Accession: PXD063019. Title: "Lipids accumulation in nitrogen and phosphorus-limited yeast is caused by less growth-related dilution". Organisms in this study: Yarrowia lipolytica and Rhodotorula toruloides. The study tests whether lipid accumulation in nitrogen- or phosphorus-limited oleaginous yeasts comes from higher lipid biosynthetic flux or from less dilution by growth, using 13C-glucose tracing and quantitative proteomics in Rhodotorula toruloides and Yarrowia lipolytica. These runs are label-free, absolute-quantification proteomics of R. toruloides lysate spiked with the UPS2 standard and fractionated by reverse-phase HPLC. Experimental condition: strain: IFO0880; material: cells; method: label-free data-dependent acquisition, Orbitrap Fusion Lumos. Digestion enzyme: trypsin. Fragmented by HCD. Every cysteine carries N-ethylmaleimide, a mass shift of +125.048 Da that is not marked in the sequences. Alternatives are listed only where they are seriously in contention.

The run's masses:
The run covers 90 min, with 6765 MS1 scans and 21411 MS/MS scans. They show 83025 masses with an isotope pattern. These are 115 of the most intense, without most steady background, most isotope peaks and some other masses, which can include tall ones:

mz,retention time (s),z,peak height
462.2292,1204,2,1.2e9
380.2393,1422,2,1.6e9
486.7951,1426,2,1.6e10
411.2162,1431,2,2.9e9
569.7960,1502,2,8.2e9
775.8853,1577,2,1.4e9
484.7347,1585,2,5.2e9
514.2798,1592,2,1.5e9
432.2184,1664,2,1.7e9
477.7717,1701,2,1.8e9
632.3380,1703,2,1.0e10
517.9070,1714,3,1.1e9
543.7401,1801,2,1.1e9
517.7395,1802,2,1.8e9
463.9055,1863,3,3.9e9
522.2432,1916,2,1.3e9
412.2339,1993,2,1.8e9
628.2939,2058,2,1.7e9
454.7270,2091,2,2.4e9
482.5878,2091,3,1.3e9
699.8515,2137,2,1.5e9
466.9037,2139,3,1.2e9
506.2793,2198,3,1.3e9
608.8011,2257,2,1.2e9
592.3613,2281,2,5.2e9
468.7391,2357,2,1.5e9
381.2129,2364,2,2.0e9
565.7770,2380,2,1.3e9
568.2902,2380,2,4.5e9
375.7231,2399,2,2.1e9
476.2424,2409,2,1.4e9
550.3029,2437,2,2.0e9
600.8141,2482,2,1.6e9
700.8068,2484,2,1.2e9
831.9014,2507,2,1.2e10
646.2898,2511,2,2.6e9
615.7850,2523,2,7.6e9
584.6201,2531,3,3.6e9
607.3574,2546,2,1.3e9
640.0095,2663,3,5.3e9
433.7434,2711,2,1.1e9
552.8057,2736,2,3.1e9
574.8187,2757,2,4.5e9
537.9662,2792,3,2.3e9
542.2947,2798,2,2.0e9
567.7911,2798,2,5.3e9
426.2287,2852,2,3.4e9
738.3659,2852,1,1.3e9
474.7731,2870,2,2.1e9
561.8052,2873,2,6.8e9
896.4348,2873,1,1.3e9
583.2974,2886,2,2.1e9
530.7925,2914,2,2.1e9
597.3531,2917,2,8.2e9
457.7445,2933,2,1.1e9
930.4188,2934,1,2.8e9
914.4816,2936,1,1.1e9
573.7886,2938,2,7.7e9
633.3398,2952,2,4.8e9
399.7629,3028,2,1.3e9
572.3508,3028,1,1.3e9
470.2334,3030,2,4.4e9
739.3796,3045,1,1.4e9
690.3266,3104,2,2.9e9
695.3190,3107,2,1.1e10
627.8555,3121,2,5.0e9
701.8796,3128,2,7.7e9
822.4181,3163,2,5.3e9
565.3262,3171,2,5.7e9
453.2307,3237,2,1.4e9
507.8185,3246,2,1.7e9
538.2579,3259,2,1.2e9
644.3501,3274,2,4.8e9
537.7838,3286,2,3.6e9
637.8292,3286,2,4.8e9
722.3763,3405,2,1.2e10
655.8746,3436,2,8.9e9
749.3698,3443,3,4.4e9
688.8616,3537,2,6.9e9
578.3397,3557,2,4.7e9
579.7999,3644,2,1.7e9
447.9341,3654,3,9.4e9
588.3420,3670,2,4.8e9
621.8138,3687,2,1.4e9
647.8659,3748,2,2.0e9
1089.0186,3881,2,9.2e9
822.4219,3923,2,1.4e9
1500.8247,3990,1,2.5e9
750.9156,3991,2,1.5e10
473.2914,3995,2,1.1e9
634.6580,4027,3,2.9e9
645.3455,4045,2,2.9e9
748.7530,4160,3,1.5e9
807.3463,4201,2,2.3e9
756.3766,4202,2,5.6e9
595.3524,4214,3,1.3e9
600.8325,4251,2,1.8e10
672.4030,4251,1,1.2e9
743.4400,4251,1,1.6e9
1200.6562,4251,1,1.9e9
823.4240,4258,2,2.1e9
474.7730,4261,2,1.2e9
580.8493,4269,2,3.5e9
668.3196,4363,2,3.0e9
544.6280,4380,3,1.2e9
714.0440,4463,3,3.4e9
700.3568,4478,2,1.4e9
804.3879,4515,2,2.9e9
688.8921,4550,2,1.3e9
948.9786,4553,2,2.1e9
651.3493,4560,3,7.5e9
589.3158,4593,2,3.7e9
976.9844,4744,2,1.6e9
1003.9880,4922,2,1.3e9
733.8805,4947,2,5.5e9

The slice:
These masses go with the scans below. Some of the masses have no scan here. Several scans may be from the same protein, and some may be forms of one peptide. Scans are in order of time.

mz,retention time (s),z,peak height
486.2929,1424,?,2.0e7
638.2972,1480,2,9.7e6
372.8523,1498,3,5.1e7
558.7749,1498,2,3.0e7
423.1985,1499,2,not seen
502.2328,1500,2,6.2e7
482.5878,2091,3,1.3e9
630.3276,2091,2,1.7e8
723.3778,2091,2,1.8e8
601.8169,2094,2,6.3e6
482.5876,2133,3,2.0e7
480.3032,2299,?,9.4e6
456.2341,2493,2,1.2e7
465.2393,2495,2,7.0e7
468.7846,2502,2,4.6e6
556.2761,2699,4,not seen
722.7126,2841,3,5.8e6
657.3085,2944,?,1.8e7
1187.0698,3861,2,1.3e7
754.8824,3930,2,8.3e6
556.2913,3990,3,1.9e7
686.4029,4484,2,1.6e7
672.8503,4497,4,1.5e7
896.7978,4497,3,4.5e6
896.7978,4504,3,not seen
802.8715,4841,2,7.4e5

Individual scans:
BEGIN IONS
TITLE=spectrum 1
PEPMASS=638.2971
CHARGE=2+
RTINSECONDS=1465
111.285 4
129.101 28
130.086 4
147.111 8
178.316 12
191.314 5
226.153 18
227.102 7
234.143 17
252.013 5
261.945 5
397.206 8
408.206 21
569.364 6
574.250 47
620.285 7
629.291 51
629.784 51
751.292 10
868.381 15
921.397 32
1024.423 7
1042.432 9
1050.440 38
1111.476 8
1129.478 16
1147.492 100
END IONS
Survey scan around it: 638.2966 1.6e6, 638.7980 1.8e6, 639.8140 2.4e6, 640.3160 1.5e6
Matched peaks: y1 147.11, y2 234.14, y4 408.21, y6 751.29, y8 921.40, y9 1050.44, y10 1147.49, y10^2+ 574.25, b2 226.15, b7 868.38, b9 1042.43, b10 1129.48, y1-H2O 129.10, y1-NH3 130.09, b9-H2O 1024.42, b10-H2O 1111.48, parent-H2O^2+ 629.29, parent-NH3^2+ 629.78, internal PE 227.10, internal PEGL 397.21
Possible sequences:
- KPEGLCDSSSK (confidence 99%)

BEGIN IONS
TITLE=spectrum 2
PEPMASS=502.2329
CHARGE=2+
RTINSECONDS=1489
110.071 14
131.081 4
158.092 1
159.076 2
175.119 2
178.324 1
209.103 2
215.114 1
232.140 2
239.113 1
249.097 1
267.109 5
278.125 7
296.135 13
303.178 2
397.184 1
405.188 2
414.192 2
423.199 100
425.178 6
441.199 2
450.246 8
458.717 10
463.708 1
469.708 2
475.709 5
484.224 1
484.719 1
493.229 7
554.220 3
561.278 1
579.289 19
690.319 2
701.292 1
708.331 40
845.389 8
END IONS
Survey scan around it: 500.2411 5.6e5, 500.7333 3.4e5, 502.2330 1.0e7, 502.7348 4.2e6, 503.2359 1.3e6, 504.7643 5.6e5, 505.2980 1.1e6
Matched peaks: y1 175.12, y2 232.14, y3 303.18, y4 450.25, y5 579.29, y6 708.33, y7 845.39, y7^2+ 423.20, y8^2+ 458.72, b2 159.08, b3 296.14, b4 425.18, b5 554.22, b6 701.29, y1-NH3 158.09, y2-NH3 215.11, y5-H2O 561.28, y6-H2O 690.32, y7-H2O^2+ 414.19, b3-H2O 278.13, a2 131.08, a4 397.18, parent-H2O^2+ 493.23, internal AH 209.10, internal HE-CO 239.11, internal HE-H2O 249.10, internal HE 267.11, imm H 110.07
Possible sequences:
- SAHEEFAGR (confidence 99%)

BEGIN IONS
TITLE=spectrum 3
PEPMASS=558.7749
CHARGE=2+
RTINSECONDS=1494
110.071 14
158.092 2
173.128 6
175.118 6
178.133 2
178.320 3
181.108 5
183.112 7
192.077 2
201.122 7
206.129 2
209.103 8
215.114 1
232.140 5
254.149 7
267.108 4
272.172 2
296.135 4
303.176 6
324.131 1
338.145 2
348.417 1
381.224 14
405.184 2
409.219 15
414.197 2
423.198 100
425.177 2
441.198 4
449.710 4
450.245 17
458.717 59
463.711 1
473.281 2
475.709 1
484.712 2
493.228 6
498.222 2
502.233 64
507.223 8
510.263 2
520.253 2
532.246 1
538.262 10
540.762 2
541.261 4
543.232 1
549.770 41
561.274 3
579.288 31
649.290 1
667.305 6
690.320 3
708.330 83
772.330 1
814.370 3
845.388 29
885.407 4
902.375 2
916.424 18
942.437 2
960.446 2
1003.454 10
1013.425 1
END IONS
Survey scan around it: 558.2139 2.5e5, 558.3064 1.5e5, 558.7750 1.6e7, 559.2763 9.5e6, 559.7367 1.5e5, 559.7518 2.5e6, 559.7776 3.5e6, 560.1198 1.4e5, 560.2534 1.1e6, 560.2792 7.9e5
Compared with scan 2, the neutral mass is about 113.08 Da heavier. The two peak together, so the shorter may have broken off the longer in the ion source. Recurring here: that scan's y2, y3, y4, y5, y6, y7, y7^2+ and y8^2+. Shifted by that mass: that scan's b3 to 409.22 (b4 here), b4 to 538.26 (b5 here), b5 to 667.31 (b6 here), b6 to 814.37 (b7 here).
Matched peaks: y1 175.12, y2 232.14, y3 303.18, y4 450.25, y5 579.29, y6 708.33, y7 845.39, y7^2+ 423.20, y8 916.42, y8^2+ 458.72, y9 1003.45, y9^2+ 502.23, b2 201.12, b4 409.22, b5 538.26, b6 667.31, b7 814.37, b8 885.41, b9 942.44, y1-NH3 158.09, y2-NH3 215.11, y5-H2O 561.27, y6-H2O 690.32, y7-H2O^2+ 414.20, y8-H2O^2+ 449.71, y9-H2O^2+ 493.23, b2-H2O 183.11, b3-H2O 254.15, b5-H2O 520.25, b6-H2O 649.29, a2 173.13, a4 381.22, a5 510.26, parent-H2O^2+ 549.77, internal AH-CO 181.11, internal AH 209.10, internal HE 267.11, internal SAH 296.14, internal AHE 338.15, internal SAHE 425.18, imm H 110.07
Possible sequences:
- LSAHEEFAGR (confidence 99%)

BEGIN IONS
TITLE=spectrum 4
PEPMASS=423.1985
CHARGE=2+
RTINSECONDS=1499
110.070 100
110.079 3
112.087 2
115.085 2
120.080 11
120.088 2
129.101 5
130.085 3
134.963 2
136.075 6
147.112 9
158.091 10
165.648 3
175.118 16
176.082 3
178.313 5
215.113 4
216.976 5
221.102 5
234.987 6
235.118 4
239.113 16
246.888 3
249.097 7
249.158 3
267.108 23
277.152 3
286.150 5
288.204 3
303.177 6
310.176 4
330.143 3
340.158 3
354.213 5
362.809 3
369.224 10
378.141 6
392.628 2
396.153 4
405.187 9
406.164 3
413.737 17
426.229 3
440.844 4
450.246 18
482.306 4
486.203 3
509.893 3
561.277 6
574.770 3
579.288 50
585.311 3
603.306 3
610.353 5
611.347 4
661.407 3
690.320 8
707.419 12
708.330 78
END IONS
Against scan 2, the neutral mass is about 158.07 Da lighter. The peaks in common include that scan's y1, y3, y4, y5 and y6. Moved by the same mass: that scan's b4 to 267.11 (b2 here), b5 to 396.15 (b3 here).
Matched peaks: y1 175.12, y3 303.18, y4 450.25, y5 579.29, y6 708.33, b2 267.11, b3 396.15, y1-NH3 158.09, y2-NH3 215.11, y3-NH3 286.15, y5-H2O 561.28, y6-H2O 690.32, b2-H2O 249.10, b3-H2O 378.14, a2 239.11, internal EEF 406.16, imm H 110.07, imm R-NH3 112.09, imm F 120.08
Possible sequences:
- HEEFAGR (confidence 99%)

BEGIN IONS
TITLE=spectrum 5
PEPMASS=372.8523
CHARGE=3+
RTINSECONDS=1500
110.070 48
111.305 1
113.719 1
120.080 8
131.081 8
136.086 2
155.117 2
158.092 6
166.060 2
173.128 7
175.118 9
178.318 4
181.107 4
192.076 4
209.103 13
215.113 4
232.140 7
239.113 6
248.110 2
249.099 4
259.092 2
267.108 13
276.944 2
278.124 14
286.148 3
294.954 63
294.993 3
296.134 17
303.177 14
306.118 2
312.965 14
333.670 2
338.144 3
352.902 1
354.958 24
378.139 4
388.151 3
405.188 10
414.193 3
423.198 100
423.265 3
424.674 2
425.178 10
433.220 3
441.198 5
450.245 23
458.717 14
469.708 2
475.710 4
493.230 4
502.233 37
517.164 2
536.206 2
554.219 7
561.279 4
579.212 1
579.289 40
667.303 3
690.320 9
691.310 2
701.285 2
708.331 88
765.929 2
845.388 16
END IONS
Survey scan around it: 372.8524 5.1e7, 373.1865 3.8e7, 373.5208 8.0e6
The same neutral mass as scan 3, in a different charge state and at about the same time. The peaks in common include that scan's y3, y4, y5, y6, y7, y7^2+, y8^2+ and y9^2+.
Matched peaks: y1 175.12, y2 232.14, y3 303.18, y4 450.25, y5 579.29, y6 708.33, y7 845.39, y7^2+ 423.20, y8^2+ 458.72, y9^2+ 502.23, b6 667.30, y1-NH3 158.09, y2-NH3 215.11, y3-NH3 286.15, y4-NH3 433.22, y5-H2O 561.28, y6-H2O 690.32, y6-NH3 691.31, y7-H2O^2+ 414.19, y9-H2O^2+ 493.23, a2 173.13, internal AH-CO 181.11, internal AH 209.10, internal HE-CO 239.11, internal HE-H2O 249.10, internal EE 259.09, internal HE 267.11, internal SAH-H2O 278.12, internal SAH 296.13, internal AHE 338.14, internal SAHE 425.18, imm H 110.07, imm F 120.08
Possible sequences:
- LSAHEEFAGR (confidence 99%)

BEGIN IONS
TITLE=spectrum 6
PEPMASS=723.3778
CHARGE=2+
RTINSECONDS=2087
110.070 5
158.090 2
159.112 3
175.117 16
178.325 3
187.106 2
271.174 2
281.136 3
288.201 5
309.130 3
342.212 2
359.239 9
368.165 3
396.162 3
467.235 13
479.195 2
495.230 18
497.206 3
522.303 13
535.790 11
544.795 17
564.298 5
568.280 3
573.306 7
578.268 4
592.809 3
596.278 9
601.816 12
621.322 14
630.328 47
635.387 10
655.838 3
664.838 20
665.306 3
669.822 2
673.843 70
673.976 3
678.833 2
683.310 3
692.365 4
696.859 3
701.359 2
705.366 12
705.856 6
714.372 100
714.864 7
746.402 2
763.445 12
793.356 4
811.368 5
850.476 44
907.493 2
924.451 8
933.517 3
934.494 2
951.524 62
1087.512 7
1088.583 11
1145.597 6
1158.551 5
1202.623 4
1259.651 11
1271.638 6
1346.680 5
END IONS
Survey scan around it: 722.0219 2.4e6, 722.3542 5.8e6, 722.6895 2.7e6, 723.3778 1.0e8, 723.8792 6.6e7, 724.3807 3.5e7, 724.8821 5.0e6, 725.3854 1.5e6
Matched peaks: y1 175.12, y2 288.20, y3 359.24, y4 522.30, y5 635.39, y6 763.45, y7 850.48, y8 951.52, y9 1088.58, y9^2+ 544.80, y10 1145.60, y10^2+ 573.31, y11 1202.62, y11^2+ 601.82, y12 1259.65, y12^2+ 630.33, y13 1346.68, y13^2+ 673.84, b2 187.11, b6 495.23, b7 596.28, b8 683.31, b9 811.37, b10 924.45, b11 1087.51, b12 1158.55, b13 1271.64, y1-NH3 158.09, y2-NH3 271.17, y3-NH3 342.21, y8-H2O 933.52, y8-NH3 934.49, y9-H2O^2+ 535.79, y10-H2O^2+ 564.30, y11-H2O^2+ 592.81, y12-H2O^2+ 621.32, y13-H2O^2+ 664.84, b7-H2O 578.27, b8-H2O 665.31, b9-H2O 793.36, a2 159.11, a6 467.24, a7 568.28, parent-H2O^2+ 714.37, parent-NH3^2+ 714.86, internal GGGH 309.13, imm H 110.07
Possible sequences:
- VSGGGHTSQLYALR (confidence 99%)

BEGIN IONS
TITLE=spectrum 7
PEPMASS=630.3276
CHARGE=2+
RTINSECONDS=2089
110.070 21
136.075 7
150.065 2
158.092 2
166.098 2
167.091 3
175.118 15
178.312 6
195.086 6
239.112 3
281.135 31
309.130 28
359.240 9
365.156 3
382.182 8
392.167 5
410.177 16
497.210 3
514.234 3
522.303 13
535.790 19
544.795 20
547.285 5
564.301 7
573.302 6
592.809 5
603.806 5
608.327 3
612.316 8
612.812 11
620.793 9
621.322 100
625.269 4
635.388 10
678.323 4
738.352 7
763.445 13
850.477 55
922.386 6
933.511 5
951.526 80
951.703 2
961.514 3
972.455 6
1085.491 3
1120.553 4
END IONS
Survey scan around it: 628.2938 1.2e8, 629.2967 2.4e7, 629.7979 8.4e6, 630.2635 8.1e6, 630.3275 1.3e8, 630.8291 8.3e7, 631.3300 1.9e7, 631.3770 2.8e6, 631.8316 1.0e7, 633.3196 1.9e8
Compared with scan 6, the neutral mass is about 186.10 Da lighter. The two peak together, so the shorter may have broken off the longer in the ion source. Recurring here: scan 6's y3, y4, y5, y6, y7, y8, y9^2+ and y10^2+. Moved by the same mass: that scan's b6 to 309.13 (b4 here), b7 to 410.18 (b5 here), b8 to 497.21 (b6 here), b9 to 625.27 (b7 here), b10 to 738.35 (b8 here).
Matched peaks: y1 175.12, y3 359.24, y4 522.30, y5 635.39, y6 763.45, y7 850.48, y8 951.53, y9^2+ 544.80, y10^2+ 573.30, b4 309.13, b5 410.18, b6 497.21, b7 625.27, b8 738.35, b10 972.46, y1-NH3 158.09, y8-H2O 933.51, y9-H2O^2+ 535.79, y10-H2O^2+ 564.30, y11-H2O^2+ 592.81, b5-H2O 392.17, a4 281.14, a5 382.18, parent-H2O^2+ 621.32, internal GH-CO 167.09, internal GH 195.09, internal HT 239.11, imm H 110.07, imm Y 136.08
Possible sequences:
- GGGHTSQLYALR (confidence 99%)

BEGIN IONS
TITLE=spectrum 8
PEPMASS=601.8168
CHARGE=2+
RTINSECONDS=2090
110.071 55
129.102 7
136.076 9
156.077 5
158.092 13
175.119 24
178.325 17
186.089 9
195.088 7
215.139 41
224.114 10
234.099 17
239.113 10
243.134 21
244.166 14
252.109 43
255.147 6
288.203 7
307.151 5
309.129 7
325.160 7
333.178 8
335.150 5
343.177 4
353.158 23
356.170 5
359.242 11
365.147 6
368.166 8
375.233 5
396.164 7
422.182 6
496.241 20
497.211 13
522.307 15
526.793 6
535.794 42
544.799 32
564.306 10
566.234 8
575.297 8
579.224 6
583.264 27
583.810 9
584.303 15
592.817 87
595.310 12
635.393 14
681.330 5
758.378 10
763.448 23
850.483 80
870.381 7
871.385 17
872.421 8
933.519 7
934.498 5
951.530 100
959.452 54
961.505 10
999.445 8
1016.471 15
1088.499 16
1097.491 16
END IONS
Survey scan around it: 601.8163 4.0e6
Against scan 7, this peptide measures about 57.02 Da lighter. The peaks in common include scan 7's y1, y3, y4, y5, y6, y7, y8 and y9^2+. Moved by the same mass: that scan's b4 to 252.11 (b3 here), b5 to 353.16 (b4 here), b8 to 681.33 (b7 here).
Matched peaks: y1 175.12, y2 288.20, y3 359.24, y4 522.31, y5 635.39, y6 763.45, y7 850.48, y8 951.53, y9^2+ 544.80, b3 252.11, b4 353.16, b7 681.33, y1-NH3 158.09, y8-H2O 933.52, y8-NH3 934.50, y9-H2O^2+ 535.79, y10-H2O^2+ 564.31, b3-H2O 234.10, b4-H2O 335.15, b5-H2O 422.18, a3 224.11, parent-H2O^2+ 592.82, internal GH 195.09, internal HT 239.11, imm H 110.07, imm Y 136.08
Possible sequences:
- GGHTSQLYALR (confidence 99%)

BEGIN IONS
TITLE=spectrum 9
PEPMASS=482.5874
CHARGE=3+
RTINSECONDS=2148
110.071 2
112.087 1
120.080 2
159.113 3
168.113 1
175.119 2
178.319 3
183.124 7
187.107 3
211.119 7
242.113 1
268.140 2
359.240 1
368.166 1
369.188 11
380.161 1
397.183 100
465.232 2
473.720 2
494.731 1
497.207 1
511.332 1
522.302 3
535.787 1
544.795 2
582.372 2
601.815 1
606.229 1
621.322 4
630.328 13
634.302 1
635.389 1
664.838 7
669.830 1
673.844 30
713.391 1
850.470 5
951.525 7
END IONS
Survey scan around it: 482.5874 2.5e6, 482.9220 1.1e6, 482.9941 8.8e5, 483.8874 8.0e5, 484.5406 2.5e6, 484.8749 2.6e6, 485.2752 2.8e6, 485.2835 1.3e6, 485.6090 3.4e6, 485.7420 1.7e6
Same neutral mass as scan 6, at another charge. Recurring here: that scan's y4, y5, y7, y8, y9^2+, y11^2+, y12^2+ and y13^2+.
Matched peaks: y1 175.12, y3 359.24, y4 522.30, y5 635.39, y7 850.47, y8 951.53, y9^2+ 544.80, y11^2+ 601.82, y12^2+ 630.33, y13^2+ 673.84, b2 187.11, y9-H2O^2+ 535.79, y12-H2O^2+ 621.32, y13-H2O^2+ 664.84, b9-H2O^2+ 397.18, a2 159.11, imm H 110.07, imm R-NH3 112.09
Possible sequences:
- VSGGGHTSQLYALR (confidence 99%)

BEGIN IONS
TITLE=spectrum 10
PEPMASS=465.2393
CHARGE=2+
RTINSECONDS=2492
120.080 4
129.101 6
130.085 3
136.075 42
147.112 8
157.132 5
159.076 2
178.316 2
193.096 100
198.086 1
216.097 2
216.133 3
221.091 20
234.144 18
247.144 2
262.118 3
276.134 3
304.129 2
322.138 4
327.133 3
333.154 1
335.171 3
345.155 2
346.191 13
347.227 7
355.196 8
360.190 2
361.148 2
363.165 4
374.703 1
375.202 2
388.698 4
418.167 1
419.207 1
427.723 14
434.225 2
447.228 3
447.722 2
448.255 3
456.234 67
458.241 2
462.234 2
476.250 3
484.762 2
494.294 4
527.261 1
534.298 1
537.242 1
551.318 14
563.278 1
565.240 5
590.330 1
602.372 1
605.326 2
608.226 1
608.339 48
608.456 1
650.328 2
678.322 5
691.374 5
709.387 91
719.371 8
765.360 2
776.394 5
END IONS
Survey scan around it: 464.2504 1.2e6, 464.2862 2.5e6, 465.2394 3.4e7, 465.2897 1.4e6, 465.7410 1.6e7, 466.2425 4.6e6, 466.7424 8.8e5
Matched peaks: y1 147.11, y2 234.14, y3 347.23, y4 494.29, y5 551.32, y6 608.34, y7 709.39, y7^2+ 355.20, b2 221.09, b3 322.14, y1-H2O 129.10, y1-NH3 130.09, y2-H2O 216.13, y6-H2O 590.33, y7-H2O 691.37, y7-H2O^2+ 346.19, y8-H2O^2+ 427.72, b3-H2O 304.13, b4-H2O 361.15, b5-H2O 418.17, b6-H2O 565.24, b7-H2O 678.32, b8-H2O 765.36, a2 193.10, parent-H2O^2+ 456.23, internal TG 159.08, internal TGG-H2O 198.09, internal TGG 216.10, internal GGF 262.12, internal TGGF 363.17, internal GGFL 375.20, imm F 120.08, imm Y 136.08
Possible sequences:
- GYTGGFLSK (confidence 99%)

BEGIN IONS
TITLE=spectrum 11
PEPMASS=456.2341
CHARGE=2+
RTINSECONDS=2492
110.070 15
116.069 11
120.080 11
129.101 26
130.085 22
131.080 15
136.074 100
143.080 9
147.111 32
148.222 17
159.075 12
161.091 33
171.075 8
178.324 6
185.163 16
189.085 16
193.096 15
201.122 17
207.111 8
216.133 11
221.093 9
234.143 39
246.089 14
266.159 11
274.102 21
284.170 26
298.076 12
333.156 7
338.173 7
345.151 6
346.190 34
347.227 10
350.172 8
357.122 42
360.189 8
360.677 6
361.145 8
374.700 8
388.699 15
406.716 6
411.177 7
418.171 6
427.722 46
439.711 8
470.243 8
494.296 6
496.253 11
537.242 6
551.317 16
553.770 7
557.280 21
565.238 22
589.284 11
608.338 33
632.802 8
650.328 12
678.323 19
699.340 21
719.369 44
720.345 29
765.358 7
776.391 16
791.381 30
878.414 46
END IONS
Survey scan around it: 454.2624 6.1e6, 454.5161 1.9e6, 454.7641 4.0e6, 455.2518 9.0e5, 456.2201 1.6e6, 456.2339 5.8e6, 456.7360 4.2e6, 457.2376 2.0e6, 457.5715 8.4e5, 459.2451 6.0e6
Against scan 10, the neutral mass is about 18.01 Da lighter. Shared peaks include scan 10's b2, y1, y2, y3, y4, y5 and y6. Shifted by that mass, divided by the ion's charge: that scan's y7^2+ to 346.19.
Matched peaks: y1 147.11, y2 234.14, y3 347.23, y4 494.30, y5 551.32, y6 608.34, y7^2+ 346.19, y8^2+ 427.72, b2 221.09, b4 361.15, b5 418.17, b6 565.24, b7 678.32, b8 765.36, y1-H2O 129.10, y1-NH3 130.09, y2-H2O 216.13, a2 193.10, a4 333.16, a6 537.24, a7 650.33, imm F 120.08, imm Y 136.07
Possible sequences:
- GYT[Dehydrated]GGFLSK (confidence 90%)

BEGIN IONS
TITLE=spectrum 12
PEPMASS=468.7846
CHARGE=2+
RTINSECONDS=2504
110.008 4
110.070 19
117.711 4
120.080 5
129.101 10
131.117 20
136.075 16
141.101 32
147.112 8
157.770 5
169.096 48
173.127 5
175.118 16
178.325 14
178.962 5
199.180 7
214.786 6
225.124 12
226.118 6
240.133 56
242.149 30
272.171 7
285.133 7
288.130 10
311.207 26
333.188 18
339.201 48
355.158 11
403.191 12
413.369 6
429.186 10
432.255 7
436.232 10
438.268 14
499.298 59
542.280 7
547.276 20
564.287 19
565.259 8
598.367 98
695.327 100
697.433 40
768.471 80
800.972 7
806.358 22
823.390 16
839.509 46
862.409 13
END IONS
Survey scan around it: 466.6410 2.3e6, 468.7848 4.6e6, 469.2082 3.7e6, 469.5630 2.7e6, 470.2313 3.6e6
Matched peaks: y1 175.12, y2 272.17, y5 499.30, y6 598.37, y7 697.43, y8 768.47, y9 839.51, b2 169.10, b3 240.13, b4 339.20, b5 438.27, a2 141.10, a4 311.21, internal AAV 242.15
Possible sequences:
- PAAVVGGLPR (confidence 99%)

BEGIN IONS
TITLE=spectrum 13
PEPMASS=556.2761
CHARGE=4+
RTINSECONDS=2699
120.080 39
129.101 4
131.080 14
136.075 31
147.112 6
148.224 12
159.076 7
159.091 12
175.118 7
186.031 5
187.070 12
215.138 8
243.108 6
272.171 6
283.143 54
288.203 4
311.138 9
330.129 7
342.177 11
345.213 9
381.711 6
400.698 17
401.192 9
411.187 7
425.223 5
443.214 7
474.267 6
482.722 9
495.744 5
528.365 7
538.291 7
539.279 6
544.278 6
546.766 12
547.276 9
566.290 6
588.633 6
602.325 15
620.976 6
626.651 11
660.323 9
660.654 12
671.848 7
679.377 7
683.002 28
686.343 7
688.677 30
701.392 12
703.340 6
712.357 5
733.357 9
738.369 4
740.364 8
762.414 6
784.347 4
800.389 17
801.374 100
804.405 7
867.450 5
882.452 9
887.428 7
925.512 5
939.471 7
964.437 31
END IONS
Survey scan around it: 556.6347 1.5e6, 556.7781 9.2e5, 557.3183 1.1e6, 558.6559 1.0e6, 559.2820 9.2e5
Matched peaks: y1 175.12, y6 660.32, y12^2+ 671.85, y13^2+ 740.36, y14^2+ 804.41, y16^2+ 882.45, y16^3+ 588.63, y17^2+ 939.47, y17^3+ 626.65, y18^3+ 688.68, y19^3+ 712.36, b2 159.08, y8-H2O^2+ 443.21, a2 131.08, imm W 159.09
Possible sequences:
- SAWNGVQHSRPVGWAEEGVR (confidence 90%)
Looks chimeric with: HLDSLLTSPSQSEPR (3+), giving y2 272.17, b5 566.29, b6 679.38, y6 703.34, y7 800.39

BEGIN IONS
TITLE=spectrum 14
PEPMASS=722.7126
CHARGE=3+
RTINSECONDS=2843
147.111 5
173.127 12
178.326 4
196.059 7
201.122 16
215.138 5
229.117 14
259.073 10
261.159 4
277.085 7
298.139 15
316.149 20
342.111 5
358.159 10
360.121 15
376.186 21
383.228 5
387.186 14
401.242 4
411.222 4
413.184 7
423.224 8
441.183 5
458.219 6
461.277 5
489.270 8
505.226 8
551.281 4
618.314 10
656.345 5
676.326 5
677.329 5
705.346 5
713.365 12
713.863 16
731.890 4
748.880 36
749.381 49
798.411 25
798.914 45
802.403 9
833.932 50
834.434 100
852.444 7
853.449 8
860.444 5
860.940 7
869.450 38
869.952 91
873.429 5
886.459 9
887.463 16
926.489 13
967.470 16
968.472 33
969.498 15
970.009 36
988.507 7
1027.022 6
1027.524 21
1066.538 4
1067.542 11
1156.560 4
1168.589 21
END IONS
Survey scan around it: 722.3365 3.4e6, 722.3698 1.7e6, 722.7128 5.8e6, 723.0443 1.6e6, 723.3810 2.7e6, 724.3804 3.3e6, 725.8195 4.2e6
Matched peaks: y8 802.40, y14^2+ 656.35, y15^2+ 713.37, y16^2+ 748.88, y17^2+ 798.41, y18^2+ 833.93, y19^2+ 869.45, y22^2+ 1027.02, b2 229.12, b3 316.15, y19-H2O^2+ 860.44, y19-NH3^2+ 860.94, b3-H2O 298.14, b4-H2O 411.22, a2 201.12, internal DSLA 387.19, y15^2+ iso1 713.86, y16^2+ iso1 749.38, y17^2+ iso1 798.91, y18^2+ iso1 834.43
Possible sequences:
- IDSLAAVANRGPGAAGTGEVSPR (confidence 99%)

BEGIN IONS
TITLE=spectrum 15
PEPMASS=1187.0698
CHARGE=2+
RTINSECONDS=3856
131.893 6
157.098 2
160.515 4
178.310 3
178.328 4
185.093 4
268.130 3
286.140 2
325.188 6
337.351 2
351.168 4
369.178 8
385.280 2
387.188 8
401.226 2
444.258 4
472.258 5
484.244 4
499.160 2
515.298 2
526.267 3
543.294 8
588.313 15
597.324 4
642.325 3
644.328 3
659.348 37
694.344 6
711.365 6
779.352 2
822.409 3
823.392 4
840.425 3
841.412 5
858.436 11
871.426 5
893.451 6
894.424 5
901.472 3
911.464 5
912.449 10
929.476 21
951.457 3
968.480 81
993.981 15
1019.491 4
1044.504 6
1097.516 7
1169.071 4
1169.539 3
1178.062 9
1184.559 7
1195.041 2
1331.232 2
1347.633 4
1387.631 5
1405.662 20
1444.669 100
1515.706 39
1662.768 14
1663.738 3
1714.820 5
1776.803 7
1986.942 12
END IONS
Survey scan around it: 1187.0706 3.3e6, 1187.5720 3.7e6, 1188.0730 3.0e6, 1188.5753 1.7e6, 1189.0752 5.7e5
Matched peaks: y5 588.31, y6 659.35, y8 871.43, y9 968.48, y10 1097.52, y11 1184.56, y12 1347.63, y13 1444.67, y14 1515.71, y15 1662.77, y16 1776.80, y18 1986.94, y18^2+ 993.98, y19^2+ 1044.50, b2 185.09, b3 286.14, b4 387.19, b5 484.24, b6 597.32, b7 711.37, b8 858.44, b9 929.48, b13 1405.66, b16 1714.82, y6-NH3 642.33, y9-NH3 951.46, b3-H2O 268.13, b4-H2O 369.18, b7-NH3 694.34, b8-H2O 840.43, b8-NH3 841.41, b9-H2O 911.46, b9-NH3 912.45, a2 157.10, a9 901.47, parent-H2O^2+ 1178.06, internal PLN 325.19, internal PLNF 472.26, internal PLNFA 543.29
Possible sequences:
- PSTTPLNFAPYSEPPDAPSQTR (confidence 99%)

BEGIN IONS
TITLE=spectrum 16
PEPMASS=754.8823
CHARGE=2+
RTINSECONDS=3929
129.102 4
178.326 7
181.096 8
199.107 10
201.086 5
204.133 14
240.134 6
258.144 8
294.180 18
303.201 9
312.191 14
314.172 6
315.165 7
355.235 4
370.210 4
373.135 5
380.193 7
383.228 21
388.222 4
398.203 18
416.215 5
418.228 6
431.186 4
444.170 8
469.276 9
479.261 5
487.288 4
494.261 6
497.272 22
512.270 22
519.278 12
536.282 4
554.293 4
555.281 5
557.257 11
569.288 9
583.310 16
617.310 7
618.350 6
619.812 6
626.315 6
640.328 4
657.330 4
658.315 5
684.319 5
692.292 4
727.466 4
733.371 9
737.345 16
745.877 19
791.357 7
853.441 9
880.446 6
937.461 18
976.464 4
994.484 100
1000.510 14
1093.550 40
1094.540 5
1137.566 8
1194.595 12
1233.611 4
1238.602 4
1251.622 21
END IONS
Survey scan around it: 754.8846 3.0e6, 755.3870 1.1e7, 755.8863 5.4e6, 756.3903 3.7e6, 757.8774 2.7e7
Matched peaks: y2 204.13, y3 303.20, y4 418.23, y5 519.28, y6 618.35, y7 733.37, y8 880.45, y9 937.46, y10 994.48, y11 1093.55, y12 1194.60, y13 1251.62, y13^2+ 626.32, b3 258.14, b4 315.17, b5 416.22, y1-H2O 129.10, y10-H2O 976.46, y13-H2O 1233.61, y13-H2O^2+ 617.31, b3-H2O 240.13, b5-H2O 398.20, b6-H2O 497.27, b7-H2O 554.29, parent-H2O^2+ 745.88
Possible sequences:
- SGLGTVGGFDVTDVGK (confidence 99%)

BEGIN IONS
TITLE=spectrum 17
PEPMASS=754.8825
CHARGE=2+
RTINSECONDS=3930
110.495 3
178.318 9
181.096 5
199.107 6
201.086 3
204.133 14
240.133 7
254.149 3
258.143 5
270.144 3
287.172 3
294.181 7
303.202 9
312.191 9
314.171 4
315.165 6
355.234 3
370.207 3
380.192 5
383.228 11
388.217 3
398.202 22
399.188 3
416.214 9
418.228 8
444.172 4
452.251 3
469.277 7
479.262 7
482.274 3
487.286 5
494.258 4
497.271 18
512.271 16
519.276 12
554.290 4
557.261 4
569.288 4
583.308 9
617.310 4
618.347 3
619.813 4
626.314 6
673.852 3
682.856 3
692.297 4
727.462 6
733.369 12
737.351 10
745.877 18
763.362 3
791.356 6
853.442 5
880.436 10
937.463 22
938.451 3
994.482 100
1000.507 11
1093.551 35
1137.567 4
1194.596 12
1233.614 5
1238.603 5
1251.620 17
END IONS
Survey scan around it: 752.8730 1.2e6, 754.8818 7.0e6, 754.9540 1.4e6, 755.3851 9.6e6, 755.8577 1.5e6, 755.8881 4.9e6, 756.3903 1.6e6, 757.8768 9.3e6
Same precursor as scan 16 and at about the same time. Recurring here: scan 16's y7, y8, y9, y10, y11, y12, y13 and y13^2+.
Matched peaks: y2 204.13, y3 303.20, y4 418.23, y5 519.28, y6 618.35, y7 733.37, y8 880.44, y9 937.46, y10 994.48, y11 1093.55, y12 1194.60, y13 1251.62, y13^2+ 626.31, y14^2+ 682.86, b3 258.14, b4 315.17, b5 416.21, y13-H2O 1233.61, y13-H2O^2+ 617.31, y14-H2O^2+ 673.85, b3-H2O 240.13, b5-H2O 398.20, b6-H2O 497.27, b7-H2O 554.29, a4 287.17, a5 388.22, parent-H2O^2+ 745.88
Possible sequences:
- SGLGTVGGFDVTDVGK (confidence 99%)

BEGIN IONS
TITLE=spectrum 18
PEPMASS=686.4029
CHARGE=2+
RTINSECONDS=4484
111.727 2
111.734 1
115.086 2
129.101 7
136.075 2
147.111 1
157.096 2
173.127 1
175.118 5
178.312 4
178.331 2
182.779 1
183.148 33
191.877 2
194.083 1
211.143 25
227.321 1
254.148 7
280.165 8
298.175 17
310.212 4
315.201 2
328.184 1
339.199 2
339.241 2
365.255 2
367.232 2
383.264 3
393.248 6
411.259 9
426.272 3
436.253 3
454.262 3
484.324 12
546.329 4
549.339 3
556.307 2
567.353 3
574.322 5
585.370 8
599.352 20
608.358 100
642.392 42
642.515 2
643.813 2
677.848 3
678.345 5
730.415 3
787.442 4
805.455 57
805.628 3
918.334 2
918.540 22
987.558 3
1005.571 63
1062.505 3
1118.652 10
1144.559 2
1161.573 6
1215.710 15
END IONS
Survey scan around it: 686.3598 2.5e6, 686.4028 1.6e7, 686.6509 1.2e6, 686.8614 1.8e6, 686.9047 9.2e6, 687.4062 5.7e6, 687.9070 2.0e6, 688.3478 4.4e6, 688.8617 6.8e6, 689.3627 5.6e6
Matched peaks: y1 175.12, y4 484.32, y5 585.37, y6 642.39, y7 805.46, y8 918.54, y9 1005.57, y10 1118.65, y11 1215.71, y11^2+ 608.36, b2 157.10, b3 254.15, b4 367.23, b5 454.26, b6 567.35, b7 730.42, b8 787.44, y9-H2O 987.56, y11-H2O^2+ 599.35, b5-H2O 436.25, b6-H2O 549.34, a2 129.10, a4 339.24, a5 426.27, internal PL-CO 183.15, internal PL 211.14, internal PLS-H2O 280.17, internal PLS 298.18, internal VPL 310.21, internal PLSL 411.26, internal PLSLY 574.32, imm Y 136.08
Possible sequences:
- GVPLSLYGTPVLR (confidence 99%)

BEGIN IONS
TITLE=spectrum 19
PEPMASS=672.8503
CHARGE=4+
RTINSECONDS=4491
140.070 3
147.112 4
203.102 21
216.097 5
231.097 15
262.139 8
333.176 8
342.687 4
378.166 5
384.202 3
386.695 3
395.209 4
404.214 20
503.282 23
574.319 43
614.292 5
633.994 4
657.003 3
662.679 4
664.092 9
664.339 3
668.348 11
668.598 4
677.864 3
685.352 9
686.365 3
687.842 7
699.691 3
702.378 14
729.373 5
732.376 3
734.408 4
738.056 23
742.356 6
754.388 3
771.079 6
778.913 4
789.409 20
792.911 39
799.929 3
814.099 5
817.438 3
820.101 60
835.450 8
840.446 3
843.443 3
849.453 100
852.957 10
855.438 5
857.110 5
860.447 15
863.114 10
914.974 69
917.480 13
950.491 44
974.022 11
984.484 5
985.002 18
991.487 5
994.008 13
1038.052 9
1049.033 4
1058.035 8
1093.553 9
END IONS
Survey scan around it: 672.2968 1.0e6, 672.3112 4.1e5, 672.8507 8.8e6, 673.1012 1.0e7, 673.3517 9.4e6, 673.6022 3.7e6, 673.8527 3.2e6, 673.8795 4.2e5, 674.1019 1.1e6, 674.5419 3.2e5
Matched peaks: y1 147.11, y2 262.14, y3 333.18, y4 404.21, y5 503.28, y6 574.32, y7 702.38, y8 789.41, y8^2+ 395.21, y9 860.45, y10 991.49, y15^2+ 817.44, y16^2+ 852.96, y17^2+ 917.48, y18^2+ 974.02, y19^2+ 1038.05, y20^3+ 738.06, y21^3+ 771.08, y22^3+ 820.10, y23^3+ 863.11, b2 231.10, b3 378.17, b5 614.29, b6 742.36, b7 855.44, b8 984.48, b11^2+ 687.84, b13^2+ 792.91, b14^2+ 849.45, b15^2+ 914.97, b16^2+ 950.49, b16^3+ 633.99, b17^2+ 994.01, b18^2+ 1058.04, b19^2+ 1093.55, b19^3+ 729.37, y7-NH3 685.35, y7-H2O^2+ 342.69, y8-NH3^2+ 386.70, b14-H2O^2+ 840.45, b17-H2O^2+ 985.00, b18-H2O^2+ 1049.03, a2 203.10, parent-H2O^4+ 668.35, parent-NH3^4+ 668.60, internal SQ 216.10, internal FVH 384.20
Possible sequences:
- TEFVHQLEAYRPIIMASQAVAADK (confidence 99%)

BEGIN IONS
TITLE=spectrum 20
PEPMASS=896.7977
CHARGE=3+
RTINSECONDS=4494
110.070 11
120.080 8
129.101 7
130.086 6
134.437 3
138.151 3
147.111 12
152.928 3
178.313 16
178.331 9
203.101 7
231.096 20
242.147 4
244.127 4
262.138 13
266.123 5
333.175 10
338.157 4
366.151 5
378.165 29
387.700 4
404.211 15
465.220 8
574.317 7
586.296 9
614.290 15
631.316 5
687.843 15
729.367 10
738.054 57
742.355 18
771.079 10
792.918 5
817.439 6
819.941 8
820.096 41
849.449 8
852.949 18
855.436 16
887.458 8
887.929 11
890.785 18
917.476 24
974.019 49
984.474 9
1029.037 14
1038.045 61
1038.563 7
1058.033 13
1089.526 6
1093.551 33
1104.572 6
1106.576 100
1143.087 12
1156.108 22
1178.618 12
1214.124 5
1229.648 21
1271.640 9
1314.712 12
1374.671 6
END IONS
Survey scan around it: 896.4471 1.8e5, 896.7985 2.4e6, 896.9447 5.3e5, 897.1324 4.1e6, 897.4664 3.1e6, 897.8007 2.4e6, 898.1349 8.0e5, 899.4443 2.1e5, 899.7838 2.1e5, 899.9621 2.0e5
Same neutral mass as scan 19, in a different charge state and at about the same time. Shared peaks include scan 19's y6, y15^2+, y16^2+, y17^2+, y18^2+, y19^2+, y21^3+ and y22^3+.
Matched peaks: y1 147.11, y2 262.14, y3 333.18, y4 404.21, y6 574.32, y11 1104.57, y13 1314.71, y15^2+ 817.44, y16^2+ 852.95, y17^2+ 917.48, y18^2+ 974.02, y19^2+ 1038.05, y20^2+ 1106.58, y21^2+ 1156.11, y21^3+ 771.08, y22^2+ 1229.65, y22^3+ 820.10, b2 231.10, b3 378.17, b5 614.29, b6 742.36, b7 855.44, b8 984.47, b11 1374.67, b11^2+ 687.84, b13^2+ 792.92, b14^2+ 849.45, b18^2+ 1058.03, b19^2+ 1093.55, b20^2+ 1143.09, b21^2+ 1178.62, b22^2+ 1214.12, b23^2+ 1271.64, y1-H2O 129.10, y1-NH3 130.09, y2-H2O 244.13, y19-H2O^2+ 1029.04, a2 203.10, a5 586.30, parent-H2O^3+ 890.79, internal QL 242.15, internal HQ 266.12, imm H 110.07, imm F 120.08
Possible sequences:
- TEFVHQLEAYRPIIMASQAVAADK (confidence 99%)

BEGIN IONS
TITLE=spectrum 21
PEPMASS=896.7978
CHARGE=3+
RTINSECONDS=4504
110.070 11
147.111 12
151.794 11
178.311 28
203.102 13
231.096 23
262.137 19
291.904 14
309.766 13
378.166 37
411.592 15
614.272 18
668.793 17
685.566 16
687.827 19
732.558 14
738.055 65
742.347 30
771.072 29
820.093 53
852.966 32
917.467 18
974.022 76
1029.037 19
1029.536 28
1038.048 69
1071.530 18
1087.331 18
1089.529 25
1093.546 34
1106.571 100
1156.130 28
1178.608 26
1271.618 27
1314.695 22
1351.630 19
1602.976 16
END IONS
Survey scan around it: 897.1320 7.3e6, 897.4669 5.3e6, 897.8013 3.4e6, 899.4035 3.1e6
Same precursor as scan 20 and at about the same time. Recurring here: that scan's y16^2+, y17^2+, y18^2+, y19^2+, y20^2+, y21^2+, y21^3+ and y22^3+.
Matched peaks: y1 147.11, y2 262.14, y13 1314.70, y16^2+ 852.97, y17^2+ 917.47, y18^2+ 974.02, y19^2+ 1038.05, y20^2+ 1106.57, y21^2+ 1156.13, y21^3+ 771.07, y22^3+ 820.09, b2 231.10, b3 378.17, b6 742.35, b11^2+ 687.83, b19^2+ 1093.55, b21^2+ 1178.61, b23^2+ 1271.62, y19-H2O^2+ 1029.04, y19-NH3^2+ 1029.54, a2 203.10, imm H 110.07
Possible sequences:
- TEFVHQLEAYRPIIMASQAVAADK (confidence 99%)

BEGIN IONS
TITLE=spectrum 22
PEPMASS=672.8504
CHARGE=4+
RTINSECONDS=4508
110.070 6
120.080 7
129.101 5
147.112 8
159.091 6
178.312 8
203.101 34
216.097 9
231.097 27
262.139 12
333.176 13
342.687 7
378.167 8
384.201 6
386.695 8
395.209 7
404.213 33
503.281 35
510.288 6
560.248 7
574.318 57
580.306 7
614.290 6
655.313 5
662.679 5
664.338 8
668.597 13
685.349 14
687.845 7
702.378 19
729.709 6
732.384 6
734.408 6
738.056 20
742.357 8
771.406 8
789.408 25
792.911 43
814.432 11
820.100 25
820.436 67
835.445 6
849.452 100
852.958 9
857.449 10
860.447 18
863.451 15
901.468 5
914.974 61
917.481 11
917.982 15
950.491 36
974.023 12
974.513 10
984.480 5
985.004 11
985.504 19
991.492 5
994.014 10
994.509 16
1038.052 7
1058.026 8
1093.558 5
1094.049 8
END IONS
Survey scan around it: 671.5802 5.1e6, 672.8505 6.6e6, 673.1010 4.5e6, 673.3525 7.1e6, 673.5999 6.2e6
The same precursor as scan 19 and at about the same time. Recurring here: that scan's y9, y10, y16^2+, y17^2+, y18^2+, y19^2+, y20^3+ and y22^3+.
Matched peaks: y1 147.11, y2 262.14, y3 333.18, y4 404.21, y5 503.28, y6 574.32, y7 702.38, y8 789.41, y8^2+ 395.21, y9 860.45, y10 991.49, y16^2+ 852.96, y17^2+ 917.48, y18^2+ 974.02, y19^2+ 1038.05, y20^3+ 738.06, y22^3+ 820.10, b2 231.10, b3 378.17, b5 614.29, b6 742.36, b8 984.48, b11^2+ 687.85, b13^2+ 792.91, b14^2+ 849.45, b15^2+ 914.97, b16^2+ 950.49, b17^2+ 994.01, b18^2+ 1058.03, b19^2+ 1093.56, y1-H2O 129.10, y7-NH3 685.35, y7-H2O^2+ 342.69, y8-H2O 771.41, y8-NH3^2+ 386.70, b17-H2O^2+ 985.00, b17-NH3^2+ 985.50, a2 203.10, parent-NH3^4+ 668.60, internal SQ 216.10, internal FVH 384.20, imm H 110.07, imm F 120.08, y22^3+ iso1 820.44, y17^2+ iso1 917.98, b17^2+ iso1 994.51
Possible sequences:
- TEFVHQLEAYRPIIMASQAVAADK (confidence 99%)

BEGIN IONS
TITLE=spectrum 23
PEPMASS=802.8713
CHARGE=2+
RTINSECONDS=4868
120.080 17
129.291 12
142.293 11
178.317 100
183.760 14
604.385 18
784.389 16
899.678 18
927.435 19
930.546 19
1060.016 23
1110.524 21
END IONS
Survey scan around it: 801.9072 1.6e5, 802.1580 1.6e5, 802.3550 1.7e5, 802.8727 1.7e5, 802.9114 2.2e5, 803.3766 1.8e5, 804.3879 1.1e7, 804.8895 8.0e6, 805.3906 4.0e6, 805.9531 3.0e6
Matched peaks: y7 784.39, y9 1110.52, imm F 120.08
Possible sequences:
- SFYPYYLGEHSNK (confidence 60%)

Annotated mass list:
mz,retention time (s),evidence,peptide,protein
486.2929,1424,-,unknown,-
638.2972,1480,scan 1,KPEGLCDSSSK,Carboxypeptidase (A0A2T0A546)
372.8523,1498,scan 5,LSAHEEFAGR,3-hydroxyisobutyrate dehydrogenase (A0A0K3CH66)
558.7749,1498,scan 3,LSAHEEFAGR,3-hydroxyisobutyrate dehydrogenase (A0A0K3CH66)
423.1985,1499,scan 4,HEEFAGR,3-hydroxyisobutyrate dehydrogenase (A0A0K3CH66)
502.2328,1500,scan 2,SAHEEFAGR,3-hydroxyisobutyrate dehydrogenase (A0A0K3CH66)
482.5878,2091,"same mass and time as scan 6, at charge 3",VSGGGHTSQLYALR,BY PROTMAP: gi|472581130|gb|EMS18879.1| 40S ribosomal protein s16 [Rhodosporidium toruloides NP11] gi|647402775|emb|CDR48975.1| RHTO0S22e00452g1_1 [Rhodosporidium toruloides] (A0A0K3CQR8)
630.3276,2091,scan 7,GGGHTSQLYALR,BY PROTMAP: gi|472581130|gb|EMS18879.1| 40S ribosomal protein s16 [Rhodosporidium toruloides NP11] gi|647402775|emb|CDR48975.1| RHTO0S22e00452g1_1 [Rhodosporidium toruloides] (A0A0K3CQR8)
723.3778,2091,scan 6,VSGGGHTSQLYALR,BY PROTMAP: gi|472581130|gb|EMS18879.1| 40S ribosomal protein s16 [Rhodosporidium toruloides NP11] gi|647402775|emb|CDR48975.1| RHTO0S22e00452g1_1 [Rhodosporidium toruloides] (A0A0K3CQR8)
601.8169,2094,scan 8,GGHTSQLYALR,BY PROTMAP: gi|472581130|gb|EMS18879.1| 40S ribosomal protein s16 [Rhodosporidium toruloides NP11] gi|647402775|emb|CDR48975.1| RHTO0S22e00452g1_1 [Rhodosporidium toruloides] (A0A0K3CQR8)
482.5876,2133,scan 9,VSGGGHTSQLYALR,BY PROTMAP: gi|472581130|gb|EMS18879.1| 40S ribosomal protein s16 [Rhodosporidium toruloides NP11] gi|647402775|emb|CDR48975.1| RHTO0S22e00452g1_1 [Rhodosporidium toruloides] (A0A0K3CQR8)
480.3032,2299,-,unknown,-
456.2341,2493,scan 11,GYT[Dehydrated]GGFLSK,3-hydroxyisobutyrate dehydrogenase (A0A0K3CH66)
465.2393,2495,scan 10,GYTGGFLSK,3-hydroxyisobutyrate dehydrogenase (A0A0K3CH66)
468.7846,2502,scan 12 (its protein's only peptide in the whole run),PAAVVGGLPR,Uncharacterized protein (A0A0K3CBC9) (rests on one peptide)
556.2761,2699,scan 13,SAWNGVQHSRPVGWAEEGVR,Carboxypeptidase (A0A2T0A546)
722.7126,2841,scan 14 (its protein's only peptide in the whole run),IDSLAAVANRGPGAAGTGEVSPR,Putative Ser/Thr protein kinase (A0A0K3C8K2) (rests on one peptide)
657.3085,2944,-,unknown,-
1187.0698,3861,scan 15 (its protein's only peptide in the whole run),PSTTPLNFAPYSEPPDAPSQTR,BY PROTMAP: gi|472587162|gb|EMS24661.1| Ycf60 family protein [Rhodosporidium toruloides NP11] gi|647394651|emb|CDR35884.1| RHTO0S01e09362g1_1 [Rhodosporidium toruloides] (A0A0K3C9V7) (rests on one peptide)
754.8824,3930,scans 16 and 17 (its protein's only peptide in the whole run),SGLGTVGGFDVTDVGK,Vacuolar assembling protein VPS41 (A0A2T0A5I4) (rests on one peptide)
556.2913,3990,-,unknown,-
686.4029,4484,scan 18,GVPLSLYGTPVLR,BY PROTMAP: gi|472581130|gb|EMS18879.1| 40S ribosomal protein s16 [Rhodosporidium toruloides NP11] gi|647402775|emb|CDR48975.1| RHTO0S22e00452g1_1 [Rhodosporidium toruloides] (A0A0K3CQR8)
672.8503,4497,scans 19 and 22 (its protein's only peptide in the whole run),TEFVHQLEAYRPIIMASQAVAADK,Uncharacterized protein (A0A0K3CN27) (rests on one peptide)
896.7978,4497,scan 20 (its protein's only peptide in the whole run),TEFVHQLEAYRPIIMASQAVAADK,Uncharacterized protein (A0A0K3CN27) (rests on one peptide)
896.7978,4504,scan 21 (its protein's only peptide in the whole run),TEFVHQLEAYRPIIMASQAVAADK,Uncharacterized protein (A0A0K3CN27) (rests on one peptide)
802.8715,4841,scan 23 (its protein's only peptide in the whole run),SFYPYYLGEHSNK (uncertain),"RHTO0S24e00892g1_1 (A0A061BQ67), if the peptide is right (rests on one peptide)"

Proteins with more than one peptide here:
- Scans 1 and 13: 2 peptides of Carboxypeptidase (AAT19DRAFT_15894, A0A2T0A546). These scans cover residues 46-65 and 95-105 of its 577 residues.
- Scans 2, 3, 4, 5, 10 and 11: 4 peptides of 3-hydroxyisobutyrate dehydrogenase (FGENESH: predicted gene_4.168, A0A0K3CH66). These scans cover residues 303-311 and 366-375 of its 404 residues.
- Scans 6, 7, 8, 9 and 18: 4 peptides of BY PROTMAP: gi|472581130|gb|EMS18879.1| 40S ribosomal protein s16 [Rhodosporidium toruloides NP11] gi|647402775|emb|CDR48975.1| RHTO0S22e00452g1_1 [Rhodosporidium toruloides] (FGENESH: predicted gene_15.194, A0A0K3CQR8). These scans cover residues 33-45 and 78-91 of its 152 residues.